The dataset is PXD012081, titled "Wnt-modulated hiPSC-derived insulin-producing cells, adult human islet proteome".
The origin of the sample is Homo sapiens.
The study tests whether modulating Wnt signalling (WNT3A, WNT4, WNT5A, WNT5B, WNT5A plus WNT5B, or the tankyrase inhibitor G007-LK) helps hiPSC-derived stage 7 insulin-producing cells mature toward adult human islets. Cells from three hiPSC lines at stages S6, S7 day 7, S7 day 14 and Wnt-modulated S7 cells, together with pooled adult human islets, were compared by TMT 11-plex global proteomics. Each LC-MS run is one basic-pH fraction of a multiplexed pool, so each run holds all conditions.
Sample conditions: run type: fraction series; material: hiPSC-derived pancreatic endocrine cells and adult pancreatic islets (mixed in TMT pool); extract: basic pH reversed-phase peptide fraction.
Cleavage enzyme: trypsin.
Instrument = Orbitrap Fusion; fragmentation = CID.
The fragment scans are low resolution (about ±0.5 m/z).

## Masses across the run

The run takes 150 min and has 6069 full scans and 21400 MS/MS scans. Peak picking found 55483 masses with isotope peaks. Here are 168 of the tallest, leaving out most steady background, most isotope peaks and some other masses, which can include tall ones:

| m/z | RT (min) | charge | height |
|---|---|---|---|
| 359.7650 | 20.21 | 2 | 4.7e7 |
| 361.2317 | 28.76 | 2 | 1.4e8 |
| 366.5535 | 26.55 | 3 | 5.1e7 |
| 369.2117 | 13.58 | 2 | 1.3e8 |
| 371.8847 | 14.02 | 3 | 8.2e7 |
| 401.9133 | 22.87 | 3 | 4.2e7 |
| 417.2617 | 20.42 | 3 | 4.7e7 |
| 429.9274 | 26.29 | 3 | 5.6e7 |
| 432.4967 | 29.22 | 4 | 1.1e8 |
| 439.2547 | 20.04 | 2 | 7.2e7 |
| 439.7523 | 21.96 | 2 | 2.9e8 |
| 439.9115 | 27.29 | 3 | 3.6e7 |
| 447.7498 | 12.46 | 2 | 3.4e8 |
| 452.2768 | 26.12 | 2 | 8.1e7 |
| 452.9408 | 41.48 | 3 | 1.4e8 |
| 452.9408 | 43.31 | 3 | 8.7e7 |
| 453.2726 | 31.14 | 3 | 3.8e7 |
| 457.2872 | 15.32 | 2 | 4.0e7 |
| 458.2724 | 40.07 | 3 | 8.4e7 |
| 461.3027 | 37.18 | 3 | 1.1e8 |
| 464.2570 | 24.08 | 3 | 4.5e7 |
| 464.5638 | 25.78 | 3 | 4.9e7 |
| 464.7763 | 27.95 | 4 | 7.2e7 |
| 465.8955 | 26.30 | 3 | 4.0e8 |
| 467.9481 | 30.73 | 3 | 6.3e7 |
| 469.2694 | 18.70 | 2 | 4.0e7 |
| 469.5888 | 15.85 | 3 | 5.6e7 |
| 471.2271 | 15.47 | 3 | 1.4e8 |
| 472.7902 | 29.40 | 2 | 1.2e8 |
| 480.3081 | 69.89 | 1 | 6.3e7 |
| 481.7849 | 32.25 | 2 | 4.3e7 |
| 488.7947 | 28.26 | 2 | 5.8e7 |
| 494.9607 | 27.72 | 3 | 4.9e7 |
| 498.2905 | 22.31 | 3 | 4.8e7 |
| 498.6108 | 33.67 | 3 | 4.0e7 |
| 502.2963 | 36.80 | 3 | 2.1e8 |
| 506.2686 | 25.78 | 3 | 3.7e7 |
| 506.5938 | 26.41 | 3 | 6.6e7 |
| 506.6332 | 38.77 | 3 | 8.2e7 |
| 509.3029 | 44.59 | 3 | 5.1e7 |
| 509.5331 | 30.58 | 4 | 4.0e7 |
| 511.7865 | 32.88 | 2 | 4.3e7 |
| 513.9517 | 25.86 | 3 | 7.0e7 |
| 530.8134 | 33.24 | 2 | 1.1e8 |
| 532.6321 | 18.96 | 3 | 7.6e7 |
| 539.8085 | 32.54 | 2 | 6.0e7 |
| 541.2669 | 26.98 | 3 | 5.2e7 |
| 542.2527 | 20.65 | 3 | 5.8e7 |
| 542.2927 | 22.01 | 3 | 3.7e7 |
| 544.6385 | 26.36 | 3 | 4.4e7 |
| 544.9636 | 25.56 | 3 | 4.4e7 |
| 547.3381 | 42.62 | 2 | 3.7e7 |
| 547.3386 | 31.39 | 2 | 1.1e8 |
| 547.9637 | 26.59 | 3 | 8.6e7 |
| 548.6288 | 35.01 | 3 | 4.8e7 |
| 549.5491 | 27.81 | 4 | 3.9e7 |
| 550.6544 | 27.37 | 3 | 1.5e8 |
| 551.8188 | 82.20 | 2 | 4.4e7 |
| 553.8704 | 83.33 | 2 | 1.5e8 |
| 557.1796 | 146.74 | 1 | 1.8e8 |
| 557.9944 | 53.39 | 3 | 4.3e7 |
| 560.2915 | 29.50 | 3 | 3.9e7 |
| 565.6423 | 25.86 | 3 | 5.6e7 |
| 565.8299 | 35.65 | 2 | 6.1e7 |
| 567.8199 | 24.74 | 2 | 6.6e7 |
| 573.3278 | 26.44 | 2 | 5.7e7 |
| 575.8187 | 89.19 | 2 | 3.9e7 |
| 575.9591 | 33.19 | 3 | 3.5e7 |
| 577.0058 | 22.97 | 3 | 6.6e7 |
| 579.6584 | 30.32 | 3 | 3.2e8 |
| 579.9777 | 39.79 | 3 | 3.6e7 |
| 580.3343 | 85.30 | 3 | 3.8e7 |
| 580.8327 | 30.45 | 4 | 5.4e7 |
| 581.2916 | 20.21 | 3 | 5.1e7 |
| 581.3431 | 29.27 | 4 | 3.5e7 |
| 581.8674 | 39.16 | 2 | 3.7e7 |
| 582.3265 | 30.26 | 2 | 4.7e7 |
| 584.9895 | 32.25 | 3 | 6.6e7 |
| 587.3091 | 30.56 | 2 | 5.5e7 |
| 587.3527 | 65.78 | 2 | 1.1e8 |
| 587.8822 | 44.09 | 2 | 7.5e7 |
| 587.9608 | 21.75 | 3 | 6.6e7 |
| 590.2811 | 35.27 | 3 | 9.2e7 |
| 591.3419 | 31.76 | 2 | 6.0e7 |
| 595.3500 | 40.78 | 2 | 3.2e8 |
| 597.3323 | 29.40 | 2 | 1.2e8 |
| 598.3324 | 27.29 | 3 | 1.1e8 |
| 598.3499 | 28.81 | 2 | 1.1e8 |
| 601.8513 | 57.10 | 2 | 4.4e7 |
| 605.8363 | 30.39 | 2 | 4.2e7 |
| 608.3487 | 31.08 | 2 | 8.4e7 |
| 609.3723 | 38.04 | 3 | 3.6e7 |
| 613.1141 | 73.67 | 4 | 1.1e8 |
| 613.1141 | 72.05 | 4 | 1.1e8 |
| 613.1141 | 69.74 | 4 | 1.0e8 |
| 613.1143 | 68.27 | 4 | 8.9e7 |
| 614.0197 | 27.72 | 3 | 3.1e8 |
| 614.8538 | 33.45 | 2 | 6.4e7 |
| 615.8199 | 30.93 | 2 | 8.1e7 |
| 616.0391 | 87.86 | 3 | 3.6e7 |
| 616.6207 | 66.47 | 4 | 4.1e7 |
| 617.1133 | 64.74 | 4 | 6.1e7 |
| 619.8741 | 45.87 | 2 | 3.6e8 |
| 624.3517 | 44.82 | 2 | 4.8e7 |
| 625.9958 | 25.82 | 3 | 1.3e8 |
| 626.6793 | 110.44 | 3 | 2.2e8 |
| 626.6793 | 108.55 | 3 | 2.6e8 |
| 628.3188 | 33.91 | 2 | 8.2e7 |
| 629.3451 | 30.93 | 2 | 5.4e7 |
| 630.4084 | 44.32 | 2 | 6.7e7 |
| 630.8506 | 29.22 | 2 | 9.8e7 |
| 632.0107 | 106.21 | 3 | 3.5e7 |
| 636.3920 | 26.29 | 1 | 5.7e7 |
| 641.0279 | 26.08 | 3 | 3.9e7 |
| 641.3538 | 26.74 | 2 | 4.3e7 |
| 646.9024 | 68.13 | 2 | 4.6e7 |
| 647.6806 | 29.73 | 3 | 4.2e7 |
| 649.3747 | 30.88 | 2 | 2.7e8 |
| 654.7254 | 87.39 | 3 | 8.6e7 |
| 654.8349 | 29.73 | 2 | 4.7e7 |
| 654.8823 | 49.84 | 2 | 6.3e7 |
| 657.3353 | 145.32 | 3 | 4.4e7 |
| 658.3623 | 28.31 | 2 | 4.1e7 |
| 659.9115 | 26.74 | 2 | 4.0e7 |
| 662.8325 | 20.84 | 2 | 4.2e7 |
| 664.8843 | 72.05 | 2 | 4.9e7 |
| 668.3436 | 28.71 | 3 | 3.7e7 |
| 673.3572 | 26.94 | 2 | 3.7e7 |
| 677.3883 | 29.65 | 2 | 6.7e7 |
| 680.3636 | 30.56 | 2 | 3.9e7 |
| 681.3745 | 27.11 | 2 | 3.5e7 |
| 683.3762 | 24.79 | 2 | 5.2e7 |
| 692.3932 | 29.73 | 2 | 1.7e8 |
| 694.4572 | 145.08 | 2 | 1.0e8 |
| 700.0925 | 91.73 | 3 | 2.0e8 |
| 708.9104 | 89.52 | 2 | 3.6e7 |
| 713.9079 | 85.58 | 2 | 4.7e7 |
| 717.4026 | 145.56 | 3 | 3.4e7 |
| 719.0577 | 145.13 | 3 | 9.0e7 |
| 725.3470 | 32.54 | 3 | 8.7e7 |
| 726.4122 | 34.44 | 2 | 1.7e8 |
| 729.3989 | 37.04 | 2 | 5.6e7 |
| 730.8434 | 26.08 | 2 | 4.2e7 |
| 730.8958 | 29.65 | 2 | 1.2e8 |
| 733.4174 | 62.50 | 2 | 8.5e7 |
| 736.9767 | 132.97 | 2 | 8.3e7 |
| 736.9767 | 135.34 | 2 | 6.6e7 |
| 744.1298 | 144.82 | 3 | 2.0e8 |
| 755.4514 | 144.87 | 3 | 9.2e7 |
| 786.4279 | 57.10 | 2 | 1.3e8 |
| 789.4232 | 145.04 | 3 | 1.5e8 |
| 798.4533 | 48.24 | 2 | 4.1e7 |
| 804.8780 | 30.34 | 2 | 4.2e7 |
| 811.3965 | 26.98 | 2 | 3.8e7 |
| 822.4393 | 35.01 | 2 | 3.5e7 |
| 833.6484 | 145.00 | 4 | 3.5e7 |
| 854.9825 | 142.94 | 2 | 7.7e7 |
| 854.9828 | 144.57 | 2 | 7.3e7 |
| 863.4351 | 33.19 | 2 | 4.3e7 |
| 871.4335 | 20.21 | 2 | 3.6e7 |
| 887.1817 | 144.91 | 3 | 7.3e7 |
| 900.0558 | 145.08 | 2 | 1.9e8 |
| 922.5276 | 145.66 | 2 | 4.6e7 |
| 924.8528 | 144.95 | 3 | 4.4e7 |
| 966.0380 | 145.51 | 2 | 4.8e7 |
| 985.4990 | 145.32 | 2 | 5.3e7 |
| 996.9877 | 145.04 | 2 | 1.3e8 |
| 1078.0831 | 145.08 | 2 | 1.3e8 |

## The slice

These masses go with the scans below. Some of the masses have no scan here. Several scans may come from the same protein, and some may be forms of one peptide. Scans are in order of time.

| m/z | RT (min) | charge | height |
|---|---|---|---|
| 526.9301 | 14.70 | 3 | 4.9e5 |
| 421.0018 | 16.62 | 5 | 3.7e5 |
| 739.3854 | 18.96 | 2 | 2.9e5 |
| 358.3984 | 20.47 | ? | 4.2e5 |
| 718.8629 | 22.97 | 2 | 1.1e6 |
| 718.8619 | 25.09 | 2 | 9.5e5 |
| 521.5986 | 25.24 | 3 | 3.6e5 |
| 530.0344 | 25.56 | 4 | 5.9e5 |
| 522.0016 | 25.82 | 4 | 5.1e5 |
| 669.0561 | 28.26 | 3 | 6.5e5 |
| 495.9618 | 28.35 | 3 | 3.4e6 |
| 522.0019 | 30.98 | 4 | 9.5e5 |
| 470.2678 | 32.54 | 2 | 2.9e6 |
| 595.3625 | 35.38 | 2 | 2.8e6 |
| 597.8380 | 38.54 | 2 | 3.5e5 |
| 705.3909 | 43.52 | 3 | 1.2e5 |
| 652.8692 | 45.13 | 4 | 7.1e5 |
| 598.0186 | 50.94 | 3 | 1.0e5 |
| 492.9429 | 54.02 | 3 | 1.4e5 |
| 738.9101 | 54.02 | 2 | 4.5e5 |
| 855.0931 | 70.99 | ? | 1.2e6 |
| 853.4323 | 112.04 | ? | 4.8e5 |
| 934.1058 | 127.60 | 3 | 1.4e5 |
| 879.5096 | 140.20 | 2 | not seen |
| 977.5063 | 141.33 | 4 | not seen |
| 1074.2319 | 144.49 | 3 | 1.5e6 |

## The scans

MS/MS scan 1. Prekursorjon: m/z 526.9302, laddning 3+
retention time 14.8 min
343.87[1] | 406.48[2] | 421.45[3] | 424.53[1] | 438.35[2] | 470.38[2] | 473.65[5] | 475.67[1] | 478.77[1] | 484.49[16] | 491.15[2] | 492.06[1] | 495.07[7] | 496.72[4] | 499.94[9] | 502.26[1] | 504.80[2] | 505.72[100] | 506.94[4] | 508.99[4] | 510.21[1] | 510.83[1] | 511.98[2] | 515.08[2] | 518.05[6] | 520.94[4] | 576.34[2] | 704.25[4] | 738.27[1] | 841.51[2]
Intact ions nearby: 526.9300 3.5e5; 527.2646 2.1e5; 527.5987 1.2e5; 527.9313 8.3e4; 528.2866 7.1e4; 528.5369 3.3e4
Proposed sequence: (tmt)-M(ox)M(ox)TLHQQC(cam)IR (probable)
From: Elongin-A (ELOA, Q14241)
Peaks accounted for:
421.45 → y6(2+)
576.34 → y4
704.25 → y5

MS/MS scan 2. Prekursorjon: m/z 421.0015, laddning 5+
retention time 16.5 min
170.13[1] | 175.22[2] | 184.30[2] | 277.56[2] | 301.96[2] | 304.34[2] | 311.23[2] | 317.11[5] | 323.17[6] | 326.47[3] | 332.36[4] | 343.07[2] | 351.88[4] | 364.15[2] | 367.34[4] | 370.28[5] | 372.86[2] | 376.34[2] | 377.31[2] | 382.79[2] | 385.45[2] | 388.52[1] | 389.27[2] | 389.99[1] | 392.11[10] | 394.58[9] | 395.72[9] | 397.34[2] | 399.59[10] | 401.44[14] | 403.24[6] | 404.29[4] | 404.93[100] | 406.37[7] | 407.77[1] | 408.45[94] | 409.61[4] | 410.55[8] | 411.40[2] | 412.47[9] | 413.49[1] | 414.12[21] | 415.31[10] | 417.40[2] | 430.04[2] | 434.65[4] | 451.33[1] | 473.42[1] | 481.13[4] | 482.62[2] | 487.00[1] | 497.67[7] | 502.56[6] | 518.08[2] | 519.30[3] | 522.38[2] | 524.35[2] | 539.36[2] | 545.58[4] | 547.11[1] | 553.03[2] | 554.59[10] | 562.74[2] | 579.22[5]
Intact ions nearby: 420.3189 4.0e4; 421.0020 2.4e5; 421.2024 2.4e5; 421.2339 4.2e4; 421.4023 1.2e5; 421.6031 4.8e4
Proposed sequence: (tmt)-HTEM(ox)IHNYM(ox)EHLER (probable)
From: C-Jun-amino-terminal kinase-interacting protein 4 (SPAG9, O60271)
Peaks accounted for:
367.34 → b1

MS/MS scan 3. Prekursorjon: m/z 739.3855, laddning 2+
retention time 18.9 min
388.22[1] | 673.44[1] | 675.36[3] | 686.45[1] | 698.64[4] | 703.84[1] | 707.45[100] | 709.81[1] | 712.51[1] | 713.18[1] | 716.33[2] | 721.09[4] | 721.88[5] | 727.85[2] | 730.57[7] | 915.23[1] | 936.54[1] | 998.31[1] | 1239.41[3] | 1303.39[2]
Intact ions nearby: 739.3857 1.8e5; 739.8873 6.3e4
Proposed sequence: (tmt)-SVM(ox)AQQANIDR (probable)
From: Nonsense-mediated mRNA decay factor SMG7 (SMG7, Q92540)
Peaks accounted for:
1303.39 → b10

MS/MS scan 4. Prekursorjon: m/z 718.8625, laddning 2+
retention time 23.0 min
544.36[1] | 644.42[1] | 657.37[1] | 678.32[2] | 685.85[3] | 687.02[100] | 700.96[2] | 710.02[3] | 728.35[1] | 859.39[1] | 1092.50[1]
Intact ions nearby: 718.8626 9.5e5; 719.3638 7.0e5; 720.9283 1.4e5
Proposed sequence: (tmt)-DAQIAMM(ox)QQR (favoured); or (tmt)-DAQIAM(ox)MQQR (outside chance)
The doubt is over which residue is modified.
From: Nuclear mitotic apparatus protein 1 (NUMA1, Q14980)
Fragments explained for the first candidate:
657.37 → b4
710.02 → precursor-18(2+)
728.35 → b5
859.39 → b6

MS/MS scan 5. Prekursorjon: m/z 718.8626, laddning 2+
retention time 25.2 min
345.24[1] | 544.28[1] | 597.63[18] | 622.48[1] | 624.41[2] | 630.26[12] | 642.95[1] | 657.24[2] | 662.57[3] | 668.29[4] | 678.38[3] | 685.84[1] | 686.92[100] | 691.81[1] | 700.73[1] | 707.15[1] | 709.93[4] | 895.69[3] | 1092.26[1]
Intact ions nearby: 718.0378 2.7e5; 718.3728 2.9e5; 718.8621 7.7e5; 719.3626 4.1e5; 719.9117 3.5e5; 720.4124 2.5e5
Proposed sequence: (tmt)-DAQIAM(ox)MQQR (uncertain); or (tmt)-DAQIAMM(ox)QQR (uncertain)
The doubt is over which residue is modified.
From: Nuclear mitotic apparatus protein 1 (NUMA1, Q14980)
Fragments explained for the first candidate:
709.93 → precursor-18(2+)

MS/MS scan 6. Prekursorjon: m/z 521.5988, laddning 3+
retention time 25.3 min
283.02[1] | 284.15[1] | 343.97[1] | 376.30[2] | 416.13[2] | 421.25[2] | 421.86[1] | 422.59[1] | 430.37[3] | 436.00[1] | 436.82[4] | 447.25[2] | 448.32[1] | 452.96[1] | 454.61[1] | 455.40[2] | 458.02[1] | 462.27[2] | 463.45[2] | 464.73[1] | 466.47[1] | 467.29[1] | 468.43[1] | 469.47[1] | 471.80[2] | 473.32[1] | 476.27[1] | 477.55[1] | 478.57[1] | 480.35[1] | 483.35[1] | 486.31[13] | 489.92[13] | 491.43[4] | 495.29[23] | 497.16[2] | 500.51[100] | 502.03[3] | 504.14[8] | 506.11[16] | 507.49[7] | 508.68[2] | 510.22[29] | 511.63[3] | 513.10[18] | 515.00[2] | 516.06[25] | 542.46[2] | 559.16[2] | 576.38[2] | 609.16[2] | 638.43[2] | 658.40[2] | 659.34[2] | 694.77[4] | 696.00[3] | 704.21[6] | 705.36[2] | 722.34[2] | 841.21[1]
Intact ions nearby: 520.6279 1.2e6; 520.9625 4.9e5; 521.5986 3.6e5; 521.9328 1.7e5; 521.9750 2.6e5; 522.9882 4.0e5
Proposed sequence: (tmt)-M(ox)MTLHQQC(cam)IR (favoured); or (tmt)-MM(ox)TLHQQC(cam)IR (outside chance)
The doubt is over which residue is modified.
From: Elongin-A (ELOA, Q14241)
Fragments explained for the first candidate:
576.38 → y4
694.77 → b9(2+)
722.34 → b4

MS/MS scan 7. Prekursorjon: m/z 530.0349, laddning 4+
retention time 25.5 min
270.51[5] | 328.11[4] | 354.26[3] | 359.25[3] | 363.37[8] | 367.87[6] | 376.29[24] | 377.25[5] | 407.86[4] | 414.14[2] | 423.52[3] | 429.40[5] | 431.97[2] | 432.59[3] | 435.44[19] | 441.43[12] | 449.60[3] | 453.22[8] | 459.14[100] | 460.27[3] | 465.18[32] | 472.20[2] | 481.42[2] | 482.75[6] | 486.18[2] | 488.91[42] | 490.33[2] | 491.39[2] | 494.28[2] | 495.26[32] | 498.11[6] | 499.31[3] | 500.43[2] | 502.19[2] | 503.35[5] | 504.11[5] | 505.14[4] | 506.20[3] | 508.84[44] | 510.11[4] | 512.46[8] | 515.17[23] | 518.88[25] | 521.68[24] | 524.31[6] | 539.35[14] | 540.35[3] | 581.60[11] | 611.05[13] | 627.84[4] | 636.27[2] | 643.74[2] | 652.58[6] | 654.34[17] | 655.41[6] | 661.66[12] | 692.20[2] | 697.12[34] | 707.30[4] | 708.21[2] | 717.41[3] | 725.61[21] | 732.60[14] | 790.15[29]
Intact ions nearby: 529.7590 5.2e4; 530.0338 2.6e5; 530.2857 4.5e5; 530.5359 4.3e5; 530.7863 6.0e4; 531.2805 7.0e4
Proposed sequence: (tmt)-QM(ox)NDEK(tmt)TAADYK(tmt) (secure)
From: Ubiquitin-like protein NEDD8 (NEDD8, Q15843)
Peaks accounted for:
376.29 → y1
377.25 → y1 isotope
539.35 → y2
540.35 → y2 isotope
611.05 → b6(2+)
654.34 → y3
655.41 → y3 isotope
661.66 → b7(2+)
697.12 → b8(2+)
725.61 → y4
732.60 → b9(2+)
790.15 → b10(2+)

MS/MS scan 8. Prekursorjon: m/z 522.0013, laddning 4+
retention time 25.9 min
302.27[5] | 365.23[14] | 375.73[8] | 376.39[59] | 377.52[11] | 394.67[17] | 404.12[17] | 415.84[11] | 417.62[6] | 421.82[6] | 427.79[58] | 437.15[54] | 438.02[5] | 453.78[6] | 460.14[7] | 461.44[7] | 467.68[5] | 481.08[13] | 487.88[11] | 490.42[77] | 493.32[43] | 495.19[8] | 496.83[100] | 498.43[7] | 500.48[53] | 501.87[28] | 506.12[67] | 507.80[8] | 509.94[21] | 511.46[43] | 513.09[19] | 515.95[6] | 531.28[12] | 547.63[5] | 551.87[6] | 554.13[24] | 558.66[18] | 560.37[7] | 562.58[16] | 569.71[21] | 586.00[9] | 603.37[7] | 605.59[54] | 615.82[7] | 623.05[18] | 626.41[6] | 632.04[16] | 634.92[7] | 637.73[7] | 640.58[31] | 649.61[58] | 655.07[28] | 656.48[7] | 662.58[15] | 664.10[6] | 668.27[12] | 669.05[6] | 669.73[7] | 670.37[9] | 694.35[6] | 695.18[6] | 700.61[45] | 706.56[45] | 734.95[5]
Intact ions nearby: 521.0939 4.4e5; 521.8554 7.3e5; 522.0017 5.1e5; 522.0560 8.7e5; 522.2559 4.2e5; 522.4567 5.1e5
Proposed sequence: (tmt)-HTEMIHNYM(ox)EHLER (outside chance); or (tmt)-HTEM(ox)IHNYMEHLER (outside chance)
The doubt is over which residue is modified.
From: C-Jun-amino-terminal kinase-interacting protein 4 (SPAG9, O60271), if the peptide is right
Fragments explained for the first candidate:
415.84 → y6(2+) or y9(3+)
511.46 → b10(3+)
554.13 → y4 or y8(2+)
623.05 → y9(2+)

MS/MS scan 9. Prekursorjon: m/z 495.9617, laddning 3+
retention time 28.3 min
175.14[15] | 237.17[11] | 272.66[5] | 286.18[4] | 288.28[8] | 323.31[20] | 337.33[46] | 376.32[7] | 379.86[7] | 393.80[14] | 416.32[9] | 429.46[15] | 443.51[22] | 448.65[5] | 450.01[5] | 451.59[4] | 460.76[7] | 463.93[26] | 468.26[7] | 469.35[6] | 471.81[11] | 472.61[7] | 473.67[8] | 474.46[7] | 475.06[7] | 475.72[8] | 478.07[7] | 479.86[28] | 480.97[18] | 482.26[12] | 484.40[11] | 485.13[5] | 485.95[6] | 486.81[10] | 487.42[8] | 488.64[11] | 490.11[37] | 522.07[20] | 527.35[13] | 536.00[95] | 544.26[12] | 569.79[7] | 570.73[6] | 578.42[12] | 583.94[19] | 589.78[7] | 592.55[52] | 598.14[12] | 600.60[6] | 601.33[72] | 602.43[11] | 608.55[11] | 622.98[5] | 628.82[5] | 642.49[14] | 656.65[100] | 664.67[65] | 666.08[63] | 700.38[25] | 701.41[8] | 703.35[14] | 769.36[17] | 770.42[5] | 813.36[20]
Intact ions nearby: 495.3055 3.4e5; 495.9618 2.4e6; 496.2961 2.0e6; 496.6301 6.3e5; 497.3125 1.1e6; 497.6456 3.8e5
Proposed sequence: (tmt)-SRAELVGQLQR (secure)
From: Phospholysine phosphohistidine inorganic pyrophosphate phosphatase (LHPP, Q9H008)
Peaks accounted for:
175.14 → y1
237.17 → b2(2+)
286.18 → y2-17
337.33 → b4(2+)
393.80 → b5(2+)
416.32 → y3
443.51 → b6(2+)
471.81 → y8(2+) or b7(2+)
490.11 → precursor-18(3+)
536.00 → b8(2+)
544.26 → y4 or b3
592.55 → b9(2+)
601.33 → y5
602.43 → y5 isotope
656.65 → b10(2+)
700.38 → y6
701.41 → y6 isotope
813.36 → y7

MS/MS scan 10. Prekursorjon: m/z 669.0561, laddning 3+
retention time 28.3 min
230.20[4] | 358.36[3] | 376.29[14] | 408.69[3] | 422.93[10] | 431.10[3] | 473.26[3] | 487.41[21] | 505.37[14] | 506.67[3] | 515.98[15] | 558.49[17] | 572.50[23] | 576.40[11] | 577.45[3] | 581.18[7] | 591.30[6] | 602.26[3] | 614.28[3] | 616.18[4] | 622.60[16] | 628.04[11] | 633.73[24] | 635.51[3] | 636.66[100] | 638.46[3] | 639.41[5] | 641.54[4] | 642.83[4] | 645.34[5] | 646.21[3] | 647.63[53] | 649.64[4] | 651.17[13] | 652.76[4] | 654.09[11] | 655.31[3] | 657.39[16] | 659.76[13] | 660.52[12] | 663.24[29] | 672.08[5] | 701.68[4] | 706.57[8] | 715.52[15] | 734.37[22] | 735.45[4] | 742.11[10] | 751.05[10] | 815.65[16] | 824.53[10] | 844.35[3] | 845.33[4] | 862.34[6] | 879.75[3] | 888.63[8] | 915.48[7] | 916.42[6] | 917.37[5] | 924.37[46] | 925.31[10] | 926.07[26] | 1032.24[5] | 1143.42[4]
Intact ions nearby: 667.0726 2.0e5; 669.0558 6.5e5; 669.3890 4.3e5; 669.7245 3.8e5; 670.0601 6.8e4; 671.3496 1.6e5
Proposed sequence: (tmt)-QK(tmt)EEGLQASAEK(tmt) (secure)
From: Ankyrin-2 (ANK2, Q01484)
Peaks accounted for:
376.29 → y1
422.93 → b3(2+) or y6-18(2+)
487.41 → b4(2+) or y2-18
505.37 → y2
515.98 → b5(2+)
572.50 → b6(2+) or y9-18(2+)
576.40 → y3
577.45 → y3 isotope
636.66 → b7(2+)
672.08 → b8(2+)
706.57 → b9-18(2+)
715.52 → b2
734.37 → y5
735.45 → y5 isotope
742.11 → b10-18(2+)
751.05 → b10(2+)
815.65 → b11(2+) or y11-18(2+)
824.53 → y11(2+)

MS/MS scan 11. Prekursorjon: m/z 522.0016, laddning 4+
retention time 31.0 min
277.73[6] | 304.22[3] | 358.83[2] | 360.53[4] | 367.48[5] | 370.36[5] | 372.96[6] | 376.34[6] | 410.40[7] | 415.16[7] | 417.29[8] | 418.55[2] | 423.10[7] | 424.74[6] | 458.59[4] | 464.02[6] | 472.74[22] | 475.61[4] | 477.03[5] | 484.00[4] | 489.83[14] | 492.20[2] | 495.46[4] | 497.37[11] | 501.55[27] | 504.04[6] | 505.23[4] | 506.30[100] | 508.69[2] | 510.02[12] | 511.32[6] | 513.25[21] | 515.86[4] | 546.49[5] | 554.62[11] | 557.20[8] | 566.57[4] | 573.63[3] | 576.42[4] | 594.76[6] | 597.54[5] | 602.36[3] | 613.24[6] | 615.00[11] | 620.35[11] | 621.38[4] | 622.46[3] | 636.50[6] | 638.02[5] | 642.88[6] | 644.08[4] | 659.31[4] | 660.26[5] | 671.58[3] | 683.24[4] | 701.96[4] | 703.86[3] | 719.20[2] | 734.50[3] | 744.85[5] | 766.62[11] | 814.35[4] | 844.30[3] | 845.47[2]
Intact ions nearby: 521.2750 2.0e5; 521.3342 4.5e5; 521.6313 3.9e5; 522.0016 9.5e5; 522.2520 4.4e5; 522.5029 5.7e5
Proposed sequence: (tmt)-HTEM(ox)IHNYMEHLER (favoured); or (tmt)-HTEMIHNYM(ox)EHLER (outside chance)
The doubt is over which residue is modified.
From: C-Jun-amino-terminal kinase-interacting protein 4 (SPAG9, O60271)
Fragments explained for the first candidate:
304.22 → y2
417.29 → y3
554.62 → b7(2+) or y4
615.00 → y9(2+)
766.62 → b10(2+)
814.35 → y6

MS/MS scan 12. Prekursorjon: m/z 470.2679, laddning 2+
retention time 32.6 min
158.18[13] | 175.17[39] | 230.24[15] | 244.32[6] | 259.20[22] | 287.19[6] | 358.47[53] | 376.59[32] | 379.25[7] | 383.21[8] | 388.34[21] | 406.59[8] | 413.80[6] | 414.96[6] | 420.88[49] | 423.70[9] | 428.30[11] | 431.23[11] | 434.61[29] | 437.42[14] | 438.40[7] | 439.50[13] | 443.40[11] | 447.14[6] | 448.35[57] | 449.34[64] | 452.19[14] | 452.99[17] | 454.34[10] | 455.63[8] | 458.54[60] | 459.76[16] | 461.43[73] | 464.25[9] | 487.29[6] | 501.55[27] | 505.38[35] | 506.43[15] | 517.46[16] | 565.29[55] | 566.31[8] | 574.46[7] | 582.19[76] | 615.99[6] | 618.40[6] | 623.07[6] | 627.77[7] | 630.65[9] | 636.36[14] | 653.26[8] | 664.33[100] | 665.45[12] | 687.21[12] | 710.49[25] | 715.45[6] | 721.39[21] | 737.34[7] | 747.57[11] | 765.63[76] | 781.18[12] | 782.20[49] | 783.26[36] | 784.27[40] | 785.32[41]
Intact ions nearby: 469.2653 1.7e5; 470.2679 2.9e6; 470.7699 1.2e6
Proposed sequence: unidentified

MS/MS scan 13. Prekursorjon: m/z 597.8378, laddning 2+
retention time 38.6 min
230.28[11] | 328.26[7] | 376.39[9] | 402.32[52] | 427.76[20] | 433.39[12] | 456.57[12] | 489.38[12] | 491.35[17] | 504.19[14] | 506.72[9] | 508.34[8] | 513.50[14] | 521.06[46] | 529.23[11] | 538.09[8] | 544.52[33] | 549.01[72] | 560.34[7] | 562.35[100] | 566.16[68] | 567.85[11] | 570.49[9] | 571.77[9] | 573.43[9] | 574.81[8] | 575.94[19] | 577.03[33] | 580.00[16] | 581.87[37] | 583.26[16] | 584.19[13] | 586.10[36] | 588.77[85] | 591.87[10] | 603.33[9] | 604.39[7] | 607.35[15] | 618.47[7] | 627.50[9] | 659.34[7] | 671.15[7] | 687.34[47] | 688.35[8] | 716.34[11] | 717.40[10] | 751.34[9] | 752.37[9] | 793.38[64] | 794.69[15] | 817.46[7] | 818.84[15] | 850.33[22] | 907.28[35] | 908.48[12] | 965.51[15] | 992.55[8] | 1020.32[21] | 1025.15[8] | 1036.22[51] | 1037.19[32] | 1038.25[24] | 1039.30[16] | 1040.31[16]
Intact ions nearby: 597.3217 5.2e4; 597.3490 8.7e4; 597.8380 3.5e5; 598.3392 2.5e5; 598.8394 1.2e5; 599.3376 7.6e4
Proposed sequence: (tmt)-GDSVVYGLR (secure)
From: Osteopontin (SPP1, P10451)
Peaks accounted for:
328.26 → y3-17
402.32 → b2
489.38 → b3
508.34 → y4
560.34 → a4
588.77 → precursor-18(2+)
607.35 → y5
659.34 → a5
687.34 → b5
793.38 → y7
850.33 → b6
907.28 → b7
992.55 → a8
1020.32 → b8

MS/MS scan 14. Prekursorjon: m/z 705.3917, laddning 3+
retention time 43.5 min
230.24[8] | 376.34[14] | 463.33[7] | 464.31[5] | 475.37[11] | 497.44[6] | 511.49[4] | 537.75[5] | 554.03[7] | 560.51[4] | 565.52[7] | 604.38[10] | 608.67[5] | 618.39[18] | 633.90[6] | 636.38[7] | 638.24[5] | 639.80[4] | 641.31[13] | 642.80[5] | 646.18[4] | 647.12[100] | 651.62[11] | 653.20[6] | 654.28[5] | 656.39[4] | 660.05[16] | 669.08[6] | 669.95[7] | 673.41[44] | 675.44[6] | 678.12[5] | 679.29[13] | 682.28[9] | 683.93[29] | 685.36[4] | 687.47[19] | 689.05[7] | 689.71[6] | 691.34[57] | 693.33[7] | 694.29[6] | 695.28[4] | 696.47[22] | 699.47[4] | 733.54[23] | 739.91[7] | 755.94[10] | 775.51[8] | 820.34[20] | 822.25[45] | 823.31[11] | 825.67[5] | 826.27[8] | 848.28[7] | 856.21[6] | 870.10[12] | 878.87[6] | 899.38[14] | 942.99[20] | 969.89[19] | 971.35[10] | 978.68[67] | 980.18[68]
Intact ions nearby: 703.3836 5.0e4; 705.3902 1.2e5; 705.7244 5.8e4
Proposed sequence: (tmt)-SFTAADSK(tmt)DEEVK(tmt) (secure)
From: Solute carrier family 66 member 2 (SLC66A2, Q8N2U9)
Peaks accounted for:
376.34 → y1
475.37 → y2
565.52 → b3
604.38 → y3
618.39 → b4-18
633.90 → b8(2+)
636.38 → b4
647.12 → y7(2+)
691.34 → b9(2+)
733.54 → y4
739.91 → y9(2+)
755.94 → b10(2+)
775.51 → y10(2+)
820.34 → b11(2+)
822.25 → b6
823.31 → b6 isotope
826.27 → y11(2+)
870.10 → b12(2+)
899.38 → y12(2+)

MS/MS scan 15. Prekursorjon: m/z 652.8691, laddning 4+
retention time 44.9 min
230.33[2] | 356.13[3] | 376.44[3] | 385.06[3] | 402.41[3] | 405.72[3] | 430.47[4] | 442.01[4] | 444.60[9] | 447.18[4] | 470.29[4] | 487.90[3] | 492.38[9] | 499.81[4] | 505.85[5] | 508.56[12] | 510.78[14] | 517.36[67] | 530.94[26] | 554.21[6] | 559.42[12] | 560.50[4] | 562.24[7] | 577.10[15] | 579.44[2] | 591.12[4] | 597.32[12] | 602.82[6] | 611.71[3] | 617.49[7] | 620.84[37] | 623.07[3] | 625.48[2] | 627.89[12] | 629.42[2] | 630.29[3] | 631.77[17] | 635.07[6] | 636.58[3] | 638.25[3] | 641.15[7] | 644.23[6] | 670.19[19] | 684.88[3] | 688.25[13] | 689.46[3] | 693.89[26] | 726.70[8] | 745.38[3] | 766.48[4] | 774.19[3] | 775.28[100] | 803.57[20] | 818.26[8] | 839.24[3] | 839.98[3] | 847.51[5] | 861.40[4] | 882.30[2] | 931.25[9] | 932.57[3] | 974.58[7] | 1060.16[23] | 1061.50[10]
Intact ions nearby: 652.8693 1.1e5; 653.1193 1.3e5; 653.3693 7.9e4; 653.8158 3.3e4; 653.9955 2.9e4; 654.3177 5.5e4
Proposed sequence: (tmt)-SLEEDQEPIVSHQK(tmt)PGK(tmt) (secure)
From: Elongin-A (ELOA, Q14241)
Peaks accounted for:
444.60 → y4(2+)
508.56 → y5(2+)
517.36 → y10(3+)
559.42 → b3
560.50 → b3 isotope
577.10 → y6(2+)
620.84 → y7(2+)
670.19 → b4-18 or y8(2+)
688.25 → b4
693.89 → b14(3+)
726.70 → y9(2+)
775.28 → y10(2+)
861.40 → b13(2+)
931.25 → b6
1060.16 → b7

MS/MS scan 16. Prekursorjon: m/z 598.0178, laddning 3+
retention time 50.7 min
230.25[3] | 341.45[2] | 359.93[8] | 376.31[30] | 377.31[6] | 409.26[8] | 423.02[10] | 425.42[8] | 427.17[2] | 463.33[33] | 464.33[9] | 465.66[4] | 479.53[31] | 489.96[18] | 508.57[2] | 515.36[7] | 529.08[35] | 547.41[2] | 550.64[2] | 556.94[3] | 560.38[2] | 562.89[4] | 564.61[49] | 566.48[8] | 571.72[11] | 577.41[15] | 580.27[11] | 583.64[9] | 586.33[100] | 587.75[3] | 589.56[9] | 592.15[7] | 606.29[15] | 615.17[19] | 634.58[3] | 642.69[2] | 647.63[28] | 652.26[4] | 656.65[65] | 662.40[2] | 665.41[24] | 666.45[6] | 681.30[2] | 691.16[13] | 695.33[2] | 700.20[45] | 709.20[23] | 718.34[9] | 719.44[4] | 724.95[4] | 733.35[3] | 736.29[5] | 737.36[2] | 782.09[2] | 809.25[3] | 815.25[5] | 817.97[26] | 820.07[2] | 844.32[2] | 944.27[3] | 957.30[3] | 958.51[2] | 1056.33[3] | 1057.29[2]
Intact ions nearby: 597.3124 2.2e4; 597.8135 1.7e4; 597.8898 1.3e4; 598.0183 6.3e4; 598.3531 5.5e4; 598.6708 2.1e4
Proposed sequence: (tmt)-HSNLYLVATTSK(tmt) (secure)
From: AP-1 complex subunit mu-2 (AP1M2, Q9Y6Q5)
Peaks accounted for:
341.45 → b4(2+)
376.31 → y1
377.31 → y1 isotope
409.26 → y6-18(2+)
423.02 → b5(2+)
463.33 → y2
464.33 → y2 isotope
479.53 → b6(2+)
529.08 → b7(2+)
564.61 → b8(2+) or y3
592.15 → precursor-18(3+)
606.29 → b9-18(2+) or b9-17(2+)
615.17 → b9(2+)
656.65 → b10-18(2+)
665.41 → y4 or b10(2+)
700.20 → b11-18(2+)
709.20 → b11(2+)
718.34 → y5-18
736.29 → y5
737.36 → y5 isotope
844.32 → b5

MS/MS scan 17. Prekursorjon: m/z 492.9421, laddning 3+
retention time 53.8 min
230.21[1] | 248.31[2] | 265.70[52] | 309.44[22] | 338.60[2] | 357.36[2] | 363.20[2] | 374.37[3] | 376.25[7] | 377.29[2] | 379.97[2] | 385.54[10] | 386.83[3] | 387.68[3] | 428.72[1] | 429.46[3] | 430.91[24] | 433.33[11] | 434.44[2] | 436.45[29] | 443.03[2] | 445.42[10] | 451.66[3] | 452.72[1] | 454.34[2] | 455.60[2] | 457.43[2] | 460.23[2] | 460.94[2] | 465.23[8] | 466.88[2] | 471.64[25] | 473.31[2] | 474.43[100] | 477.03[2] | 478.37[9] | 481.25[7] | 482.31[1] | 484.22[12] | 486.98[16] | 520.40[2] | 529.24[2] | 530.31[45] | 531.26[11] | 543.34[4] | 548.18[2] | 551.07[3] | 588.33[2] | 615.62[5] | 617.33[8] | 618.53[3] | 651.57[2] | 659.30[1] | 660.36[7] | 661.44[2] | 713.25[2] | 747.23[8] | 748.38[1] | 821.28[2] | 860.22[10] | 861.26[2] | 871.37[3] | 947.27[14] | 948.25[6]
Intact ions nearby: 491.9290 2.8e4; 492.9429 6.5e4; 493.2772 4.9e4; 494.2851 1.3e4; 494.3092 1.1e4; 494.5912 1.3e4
Proposed sequence: (tmt)-EDLC(cam)ISPGK(tmt) (secure)
From: Exosome complex component RRP43 (EXOSC8, Q96B26)
Peaks accounted for:
265.70 → y3(2+)
309.44 → y4(2+)
374.37 → b4(2+)
376.25 → y1
377.29 → y1 isotope
430.91 → b5(2+)
433.33 → y2
434.44 → y2 isotope
465.23 → b6-18(2+)
474.43 → b6(2+)
486.98 → precursor-18(3+)
530.31 → y3
531.26 → y3 isotope
617.33 → y4
618.53 → y4 isotope
747.23 → b4
748.38 → b4 isotope
860.22 → b5
861.26 → b5 isotope
947.27 → b6
948.25 → b6 isotope

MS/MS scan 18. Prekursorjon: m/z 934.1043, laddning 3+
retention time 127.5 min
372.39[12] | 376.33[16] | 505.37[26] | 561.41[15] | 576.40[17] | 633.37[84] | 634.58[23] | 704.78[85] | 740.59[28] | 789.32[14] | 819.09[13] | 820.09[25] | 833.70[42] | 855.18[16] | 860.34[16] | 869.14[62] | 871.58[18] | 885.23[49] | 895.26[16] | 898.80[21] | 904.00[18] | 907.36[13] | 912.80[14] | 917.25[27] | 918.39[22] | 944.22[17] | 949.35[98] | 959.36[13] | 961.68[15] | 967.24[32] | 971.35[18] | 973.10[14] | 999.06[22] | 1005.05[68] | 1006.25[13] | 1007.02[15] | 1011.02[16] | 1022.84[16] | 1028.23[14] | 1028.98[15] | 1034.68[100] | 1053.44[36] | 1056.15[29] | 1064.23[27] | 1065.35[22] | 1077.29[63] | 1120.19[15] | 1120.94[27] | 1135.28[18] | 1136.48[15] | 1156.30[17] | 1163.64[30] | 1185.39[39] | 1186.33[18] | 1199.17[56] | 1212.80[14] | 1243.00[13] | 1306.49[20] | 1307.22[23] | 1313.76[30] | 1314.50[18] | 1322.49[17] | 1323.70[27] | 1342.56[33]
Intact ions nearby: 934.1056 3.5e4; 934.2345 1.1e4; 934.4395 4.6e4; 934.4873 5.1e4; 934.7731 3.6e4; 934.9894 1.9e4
Proposed sequence: (tmt)-EIRDQGSC(cam)GSC(cam)WAFGAVEAISDR (secure)
From: Cathepsin B (CTSB, P07858)
Peaks accounted for:
372.39 → b4(2+)
561.41 → y5
740.59 → b11(2+)
789.32 → y7
833.70 → b12(2+)
869.14 → b13(2+)
871.58 → b5
971.35 → b15(2+)
1056.15 → b17(2+)
1120.94 → b18(2+)
1212.80 → b20(2+) or y22-18(2+)
1313.76 → b22(2+)

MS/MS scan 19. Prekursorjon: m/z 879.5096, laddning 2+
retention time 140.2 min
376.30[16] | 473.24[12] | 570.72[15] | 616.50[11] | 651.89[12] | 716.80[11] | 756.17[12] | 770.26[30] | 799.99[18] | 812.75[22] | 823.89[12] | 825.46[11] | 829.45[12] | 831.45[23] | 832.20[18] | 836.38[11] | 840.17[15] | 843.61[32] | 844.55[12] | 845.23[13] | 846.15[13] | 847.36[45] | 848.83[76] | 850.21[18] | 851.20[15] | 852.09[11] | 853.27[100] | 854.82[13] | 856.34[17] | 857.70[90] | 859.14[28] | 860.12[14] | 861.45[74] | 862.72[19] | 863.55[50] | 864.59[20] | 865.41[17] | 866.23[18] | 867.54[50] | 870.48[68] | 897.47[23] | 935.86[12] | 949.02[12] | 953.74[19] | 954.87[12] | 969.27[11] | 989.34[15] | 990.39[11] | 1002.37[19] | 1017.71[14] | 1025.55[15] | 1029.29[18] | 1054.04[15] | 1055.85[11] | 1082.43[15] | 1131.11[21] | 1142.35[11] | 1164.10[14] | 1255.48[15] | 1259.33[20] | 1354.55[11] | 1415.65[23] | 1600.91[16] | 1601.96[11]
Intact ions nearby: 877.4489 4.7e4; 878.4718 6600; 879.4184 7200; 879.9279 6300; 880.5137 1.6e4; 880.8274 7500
Proposed sequence: (tmt)-LGVQEC(cam)ILLVTQR (probable)
From: Rho guanine nucleotide exchange factor 18 (ARHGEF18, Q6ZSZ5)
Peaks accounted for:
756.17 → b5
825.46 → y7-17
870.48 → precursor-18(2+)
1002.37 → y8
1029.29 → b7
1142.35 → b8
1255.48 → b9
1259.33 → y10
1354.55 → b10
1415.65 → y12

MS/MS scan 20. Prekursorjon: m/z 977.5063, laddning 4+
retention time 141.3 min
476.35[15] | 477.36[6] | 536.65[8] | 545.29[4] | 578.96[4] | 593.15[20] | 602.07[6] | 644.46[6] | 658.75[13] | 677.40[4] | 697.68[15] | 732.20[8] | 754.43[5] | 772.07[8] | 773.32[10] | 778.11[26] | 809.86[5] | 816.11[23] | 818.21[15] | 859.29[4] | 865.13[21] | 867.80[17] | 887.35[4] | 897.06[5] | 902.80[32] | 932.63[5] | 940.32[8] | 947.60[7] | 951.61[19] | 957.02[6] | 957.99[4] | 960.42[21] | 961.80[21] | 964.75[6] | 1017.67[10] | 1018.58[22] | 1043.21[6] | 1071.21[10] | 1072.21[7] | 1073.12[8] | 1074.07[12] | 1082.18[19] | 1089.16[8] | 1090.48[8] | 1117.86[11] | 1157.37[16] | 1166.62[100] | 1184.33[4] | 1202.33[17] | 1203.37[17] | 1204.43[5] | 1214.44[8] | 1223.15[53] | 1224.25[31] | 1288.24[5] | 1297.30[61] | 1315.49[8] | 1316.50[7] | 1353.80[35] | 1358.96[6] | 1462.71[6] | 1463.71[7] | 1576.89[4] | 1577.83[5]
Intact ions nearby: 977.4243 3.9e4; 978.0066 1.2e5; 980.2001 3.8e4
Proposed sequence: (tmt)-FVPAENDSILM(ox)NPAQDGEVQLSQNDDK(tmt)TK(tmt) (secure)
From: TP53-binding protein 1 (TP53BP1, Q12888)
Peaks accounted for:
476.35 → b2
644.46 → b4
697.68 → y8(2+)
773.32 → b5
778.11 → y17(3+)
816.11 → y18(3+)
818.21 → y10(2+)
865.13 → y19(3+)
867.80 → y11(2+)
887.35 → b6
902.80 → y20(3+)
940.32 → y21(3+)
960.42 → y13(2+)
1073.12 → y15-18(2+)
1082.18 → y15(2+)
1117.86 → y16(2+)
1157.37 → y17-18(2+)
1223.15 → y18(2+)
1315.49 → b10
1316.50 → b10 isotope
1462.71 → b11
1576.89 → b12
1577.83 → b12 isotope

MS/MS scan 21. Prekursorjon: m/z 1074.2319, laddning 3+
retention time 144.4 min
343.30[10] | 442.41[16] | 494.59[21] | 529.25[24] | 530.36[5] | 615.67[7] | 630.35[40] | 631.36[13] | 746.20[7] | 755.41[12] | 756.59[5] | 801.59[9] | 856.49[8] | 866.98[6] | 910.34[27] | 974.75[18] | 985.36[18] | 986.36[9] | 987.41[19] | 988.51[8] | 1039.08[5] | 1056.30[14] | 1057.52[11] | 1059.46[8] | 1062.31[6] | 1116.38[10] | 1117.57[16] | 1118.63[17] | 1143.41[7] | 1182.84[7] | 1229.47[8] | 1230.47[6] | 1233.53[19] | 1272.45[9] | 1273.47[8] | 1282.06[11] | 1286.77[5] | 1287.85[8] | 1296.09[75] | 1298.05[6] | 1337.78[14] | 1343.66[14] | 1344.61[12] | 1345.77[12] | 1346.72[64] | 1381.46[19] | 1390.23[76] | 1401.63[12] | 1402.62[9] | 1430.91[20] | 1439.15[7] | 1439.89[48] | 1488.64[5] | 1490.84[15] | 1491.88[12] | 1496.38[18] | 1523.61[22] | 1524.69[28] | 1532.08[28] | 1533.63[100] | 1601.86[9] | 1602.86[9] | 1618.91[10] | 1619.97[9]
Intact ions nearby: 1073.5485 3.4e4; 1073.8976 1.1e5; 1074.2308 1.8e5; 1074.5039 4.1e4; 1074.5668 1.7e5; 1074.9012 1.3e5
Proposed sequence: (tmt)-LVSPETEASEESLQFN(deam)LEK(tmt)PATGER (uncertain); or (tmt)-LVSPETEASEESLQ(deam)FNLEK(tmt)PATGER (outside chance)
The doubt is over which residue is modified.
From: TP53-binding protein 1 (TP53BP1, Q12888)
Fragments explained for the first candidate:
343.30 → b1
442.41 → b2
529.25 → b3
530.36 → b3 isotope
615.67 → y9(2+)
630.35 → y6
631.36 → y6 isotope
755.41 → b5
756.59 → b5 isotope
801.59 → b13(2+) or y12-18(2+)
856.49 → b6
866.98 → y13(2+)
910.34 → y14(2+)
974.75 → y15(2+)
985.36 → b7
986.36 → b7 isotope
987.41 → y7
988.51 → y7 isotope
1056.30 → b8
1116.38 → y8
1117.57 → b18(2+)
1118.63 → y18(2+)
1143.41 → b9
1182.84 → y19(2+)
1229.47 → y9
1230.47 → y9 isotope
1233.53 → y20(2+)
1272.45 → b10
1273.47 → b10 isotope
1296.09 → b19(2+)
1298.05 → y21(2+)
1337.78 → y22-18(2+)
1346.72 → y22(2+)
1390.23 → y23(2+)
1401.63 → b11
1402.62 → b11 isotope
1430.91 → b22(2+) or y24-18(2+)
1439.89 → y24(2+)
1488.64 → b12
1523.61 → b24(2+)
1601.86 → b13
1602.86 → b13 isotope

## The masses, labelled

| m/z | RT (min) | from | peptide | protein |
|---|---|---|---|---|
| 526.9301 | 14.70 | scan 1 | (tmt)-M(ox)M(ox)TLHQQC(cam)IR | ELOA |
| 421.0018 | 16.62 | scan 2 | (tmt)-HTEM(ox)IHNYM(ox)EHLER | SPAG9 |
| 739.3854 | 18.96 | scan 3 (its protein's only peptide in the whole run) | (tmt)-SVM(ox)AQQANIDR | SMG7 (rests on one peptide) |
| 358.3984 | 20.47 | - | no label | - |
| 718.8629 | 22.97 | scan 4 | (tmt)-DAQIAMM(ox)QQR (site uncertain) | NUMA1 |
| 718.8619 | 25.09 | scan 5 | (tmt)-DAQIAM(ox)MQQR (site uncertain) | NUMA1 |
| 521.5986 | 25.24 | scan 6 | (tmt)-M(ox)MTLHQQC(cam)IR (site uncertain) | ELOA |
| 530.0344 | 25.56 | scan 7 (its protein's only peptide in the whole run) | (tmt)-QM(ox)NDEK(tmt)TAADYK(tmt) | NEDD8 (rests on one peptide) |
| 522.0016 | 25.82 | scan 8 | (tmt)-HTEMIHNYM(ox)EHLER (only a guess) | SPAG9, if the peptide is right |
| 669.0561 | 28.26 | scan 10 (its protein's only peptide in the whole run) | (tmt)-QK(tmt)EEGLQASAEK(tmt) | ANK2 (rests on one peptide) |
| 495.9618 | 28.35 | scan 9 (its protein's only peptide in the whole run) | (tmt)-SRAELVGQLQR | LHPP (rests on one peptide) |
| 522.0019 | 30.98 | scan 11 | (tmt)-HTEM(ox)IHNYMEHLER (site uncertain) | SPAG9 |
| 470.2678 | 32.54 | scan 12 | no label | - |
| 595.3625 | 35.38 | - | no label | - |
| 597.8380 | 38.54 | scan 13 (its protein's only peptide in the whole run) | (tmt)-GDSVVYGLR | SPP1 (rests on one peptide) |
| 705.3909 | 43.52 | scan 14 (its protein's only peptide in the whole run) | (tmt)-SFTAADSK(tmt)DEEVK(tmt) | SLC66A2 (rests on one peptide) |
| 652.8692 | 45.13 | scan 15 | (tmt)-SLEEDQEPIVSHQK(tmt)PGK(tmt) | ELOA |
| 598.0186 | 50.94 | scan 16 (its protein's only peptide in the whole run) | (tmt)-HSNLYLVATTSK(tmt) | AP1M2 (rests on one peptide) |
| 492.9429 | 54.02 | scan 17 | (tmt)-EDLC(cam)ISPGK(tmt) | EXOSC8 |
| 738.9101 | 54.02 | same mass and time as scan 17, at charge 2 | (tmt)-EDLC(cam)ISPGK(tmt) | EXOSC8 |
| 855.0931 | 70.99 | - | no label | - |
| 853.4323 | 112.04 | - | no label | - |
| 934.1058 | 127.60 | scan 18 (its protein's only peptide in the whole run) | (tmt)-EIRDQGSC(cam)GSC(cam)WAFGAVEAISDR | CTSB (rests on one peptide) |
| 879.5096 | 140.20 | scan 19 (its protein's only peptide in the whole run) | (tmt)-LGVQEC(cam)ILLVTQR | ARHGEF18 (rests on one peptide) |
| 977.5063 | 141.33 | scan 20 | (tmt)-FVPAENDSILM(ox)NPAQDGEVQLSQNDDK(tmt)TK(tmt) | TP53BP1 |
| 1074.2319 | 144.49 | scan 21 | (tmt)-LVSPETEASEESLQFN(deam)LEK(tmt)PATGER (site uncertain) | TP53BP1 |

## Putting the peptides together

- Scans 1, 6 and 15: 2 peptides of Elongin-A (ELOA, Q14241). These scans cover residues 196-212 and 548-557 of its 772 residues.
- Scans 20 and 21: 2 peptides of TP53-binding protein 1 (TP53BP1, Q12888). These scans cover residues 559-587 and 991-1015 of its 1972 residues.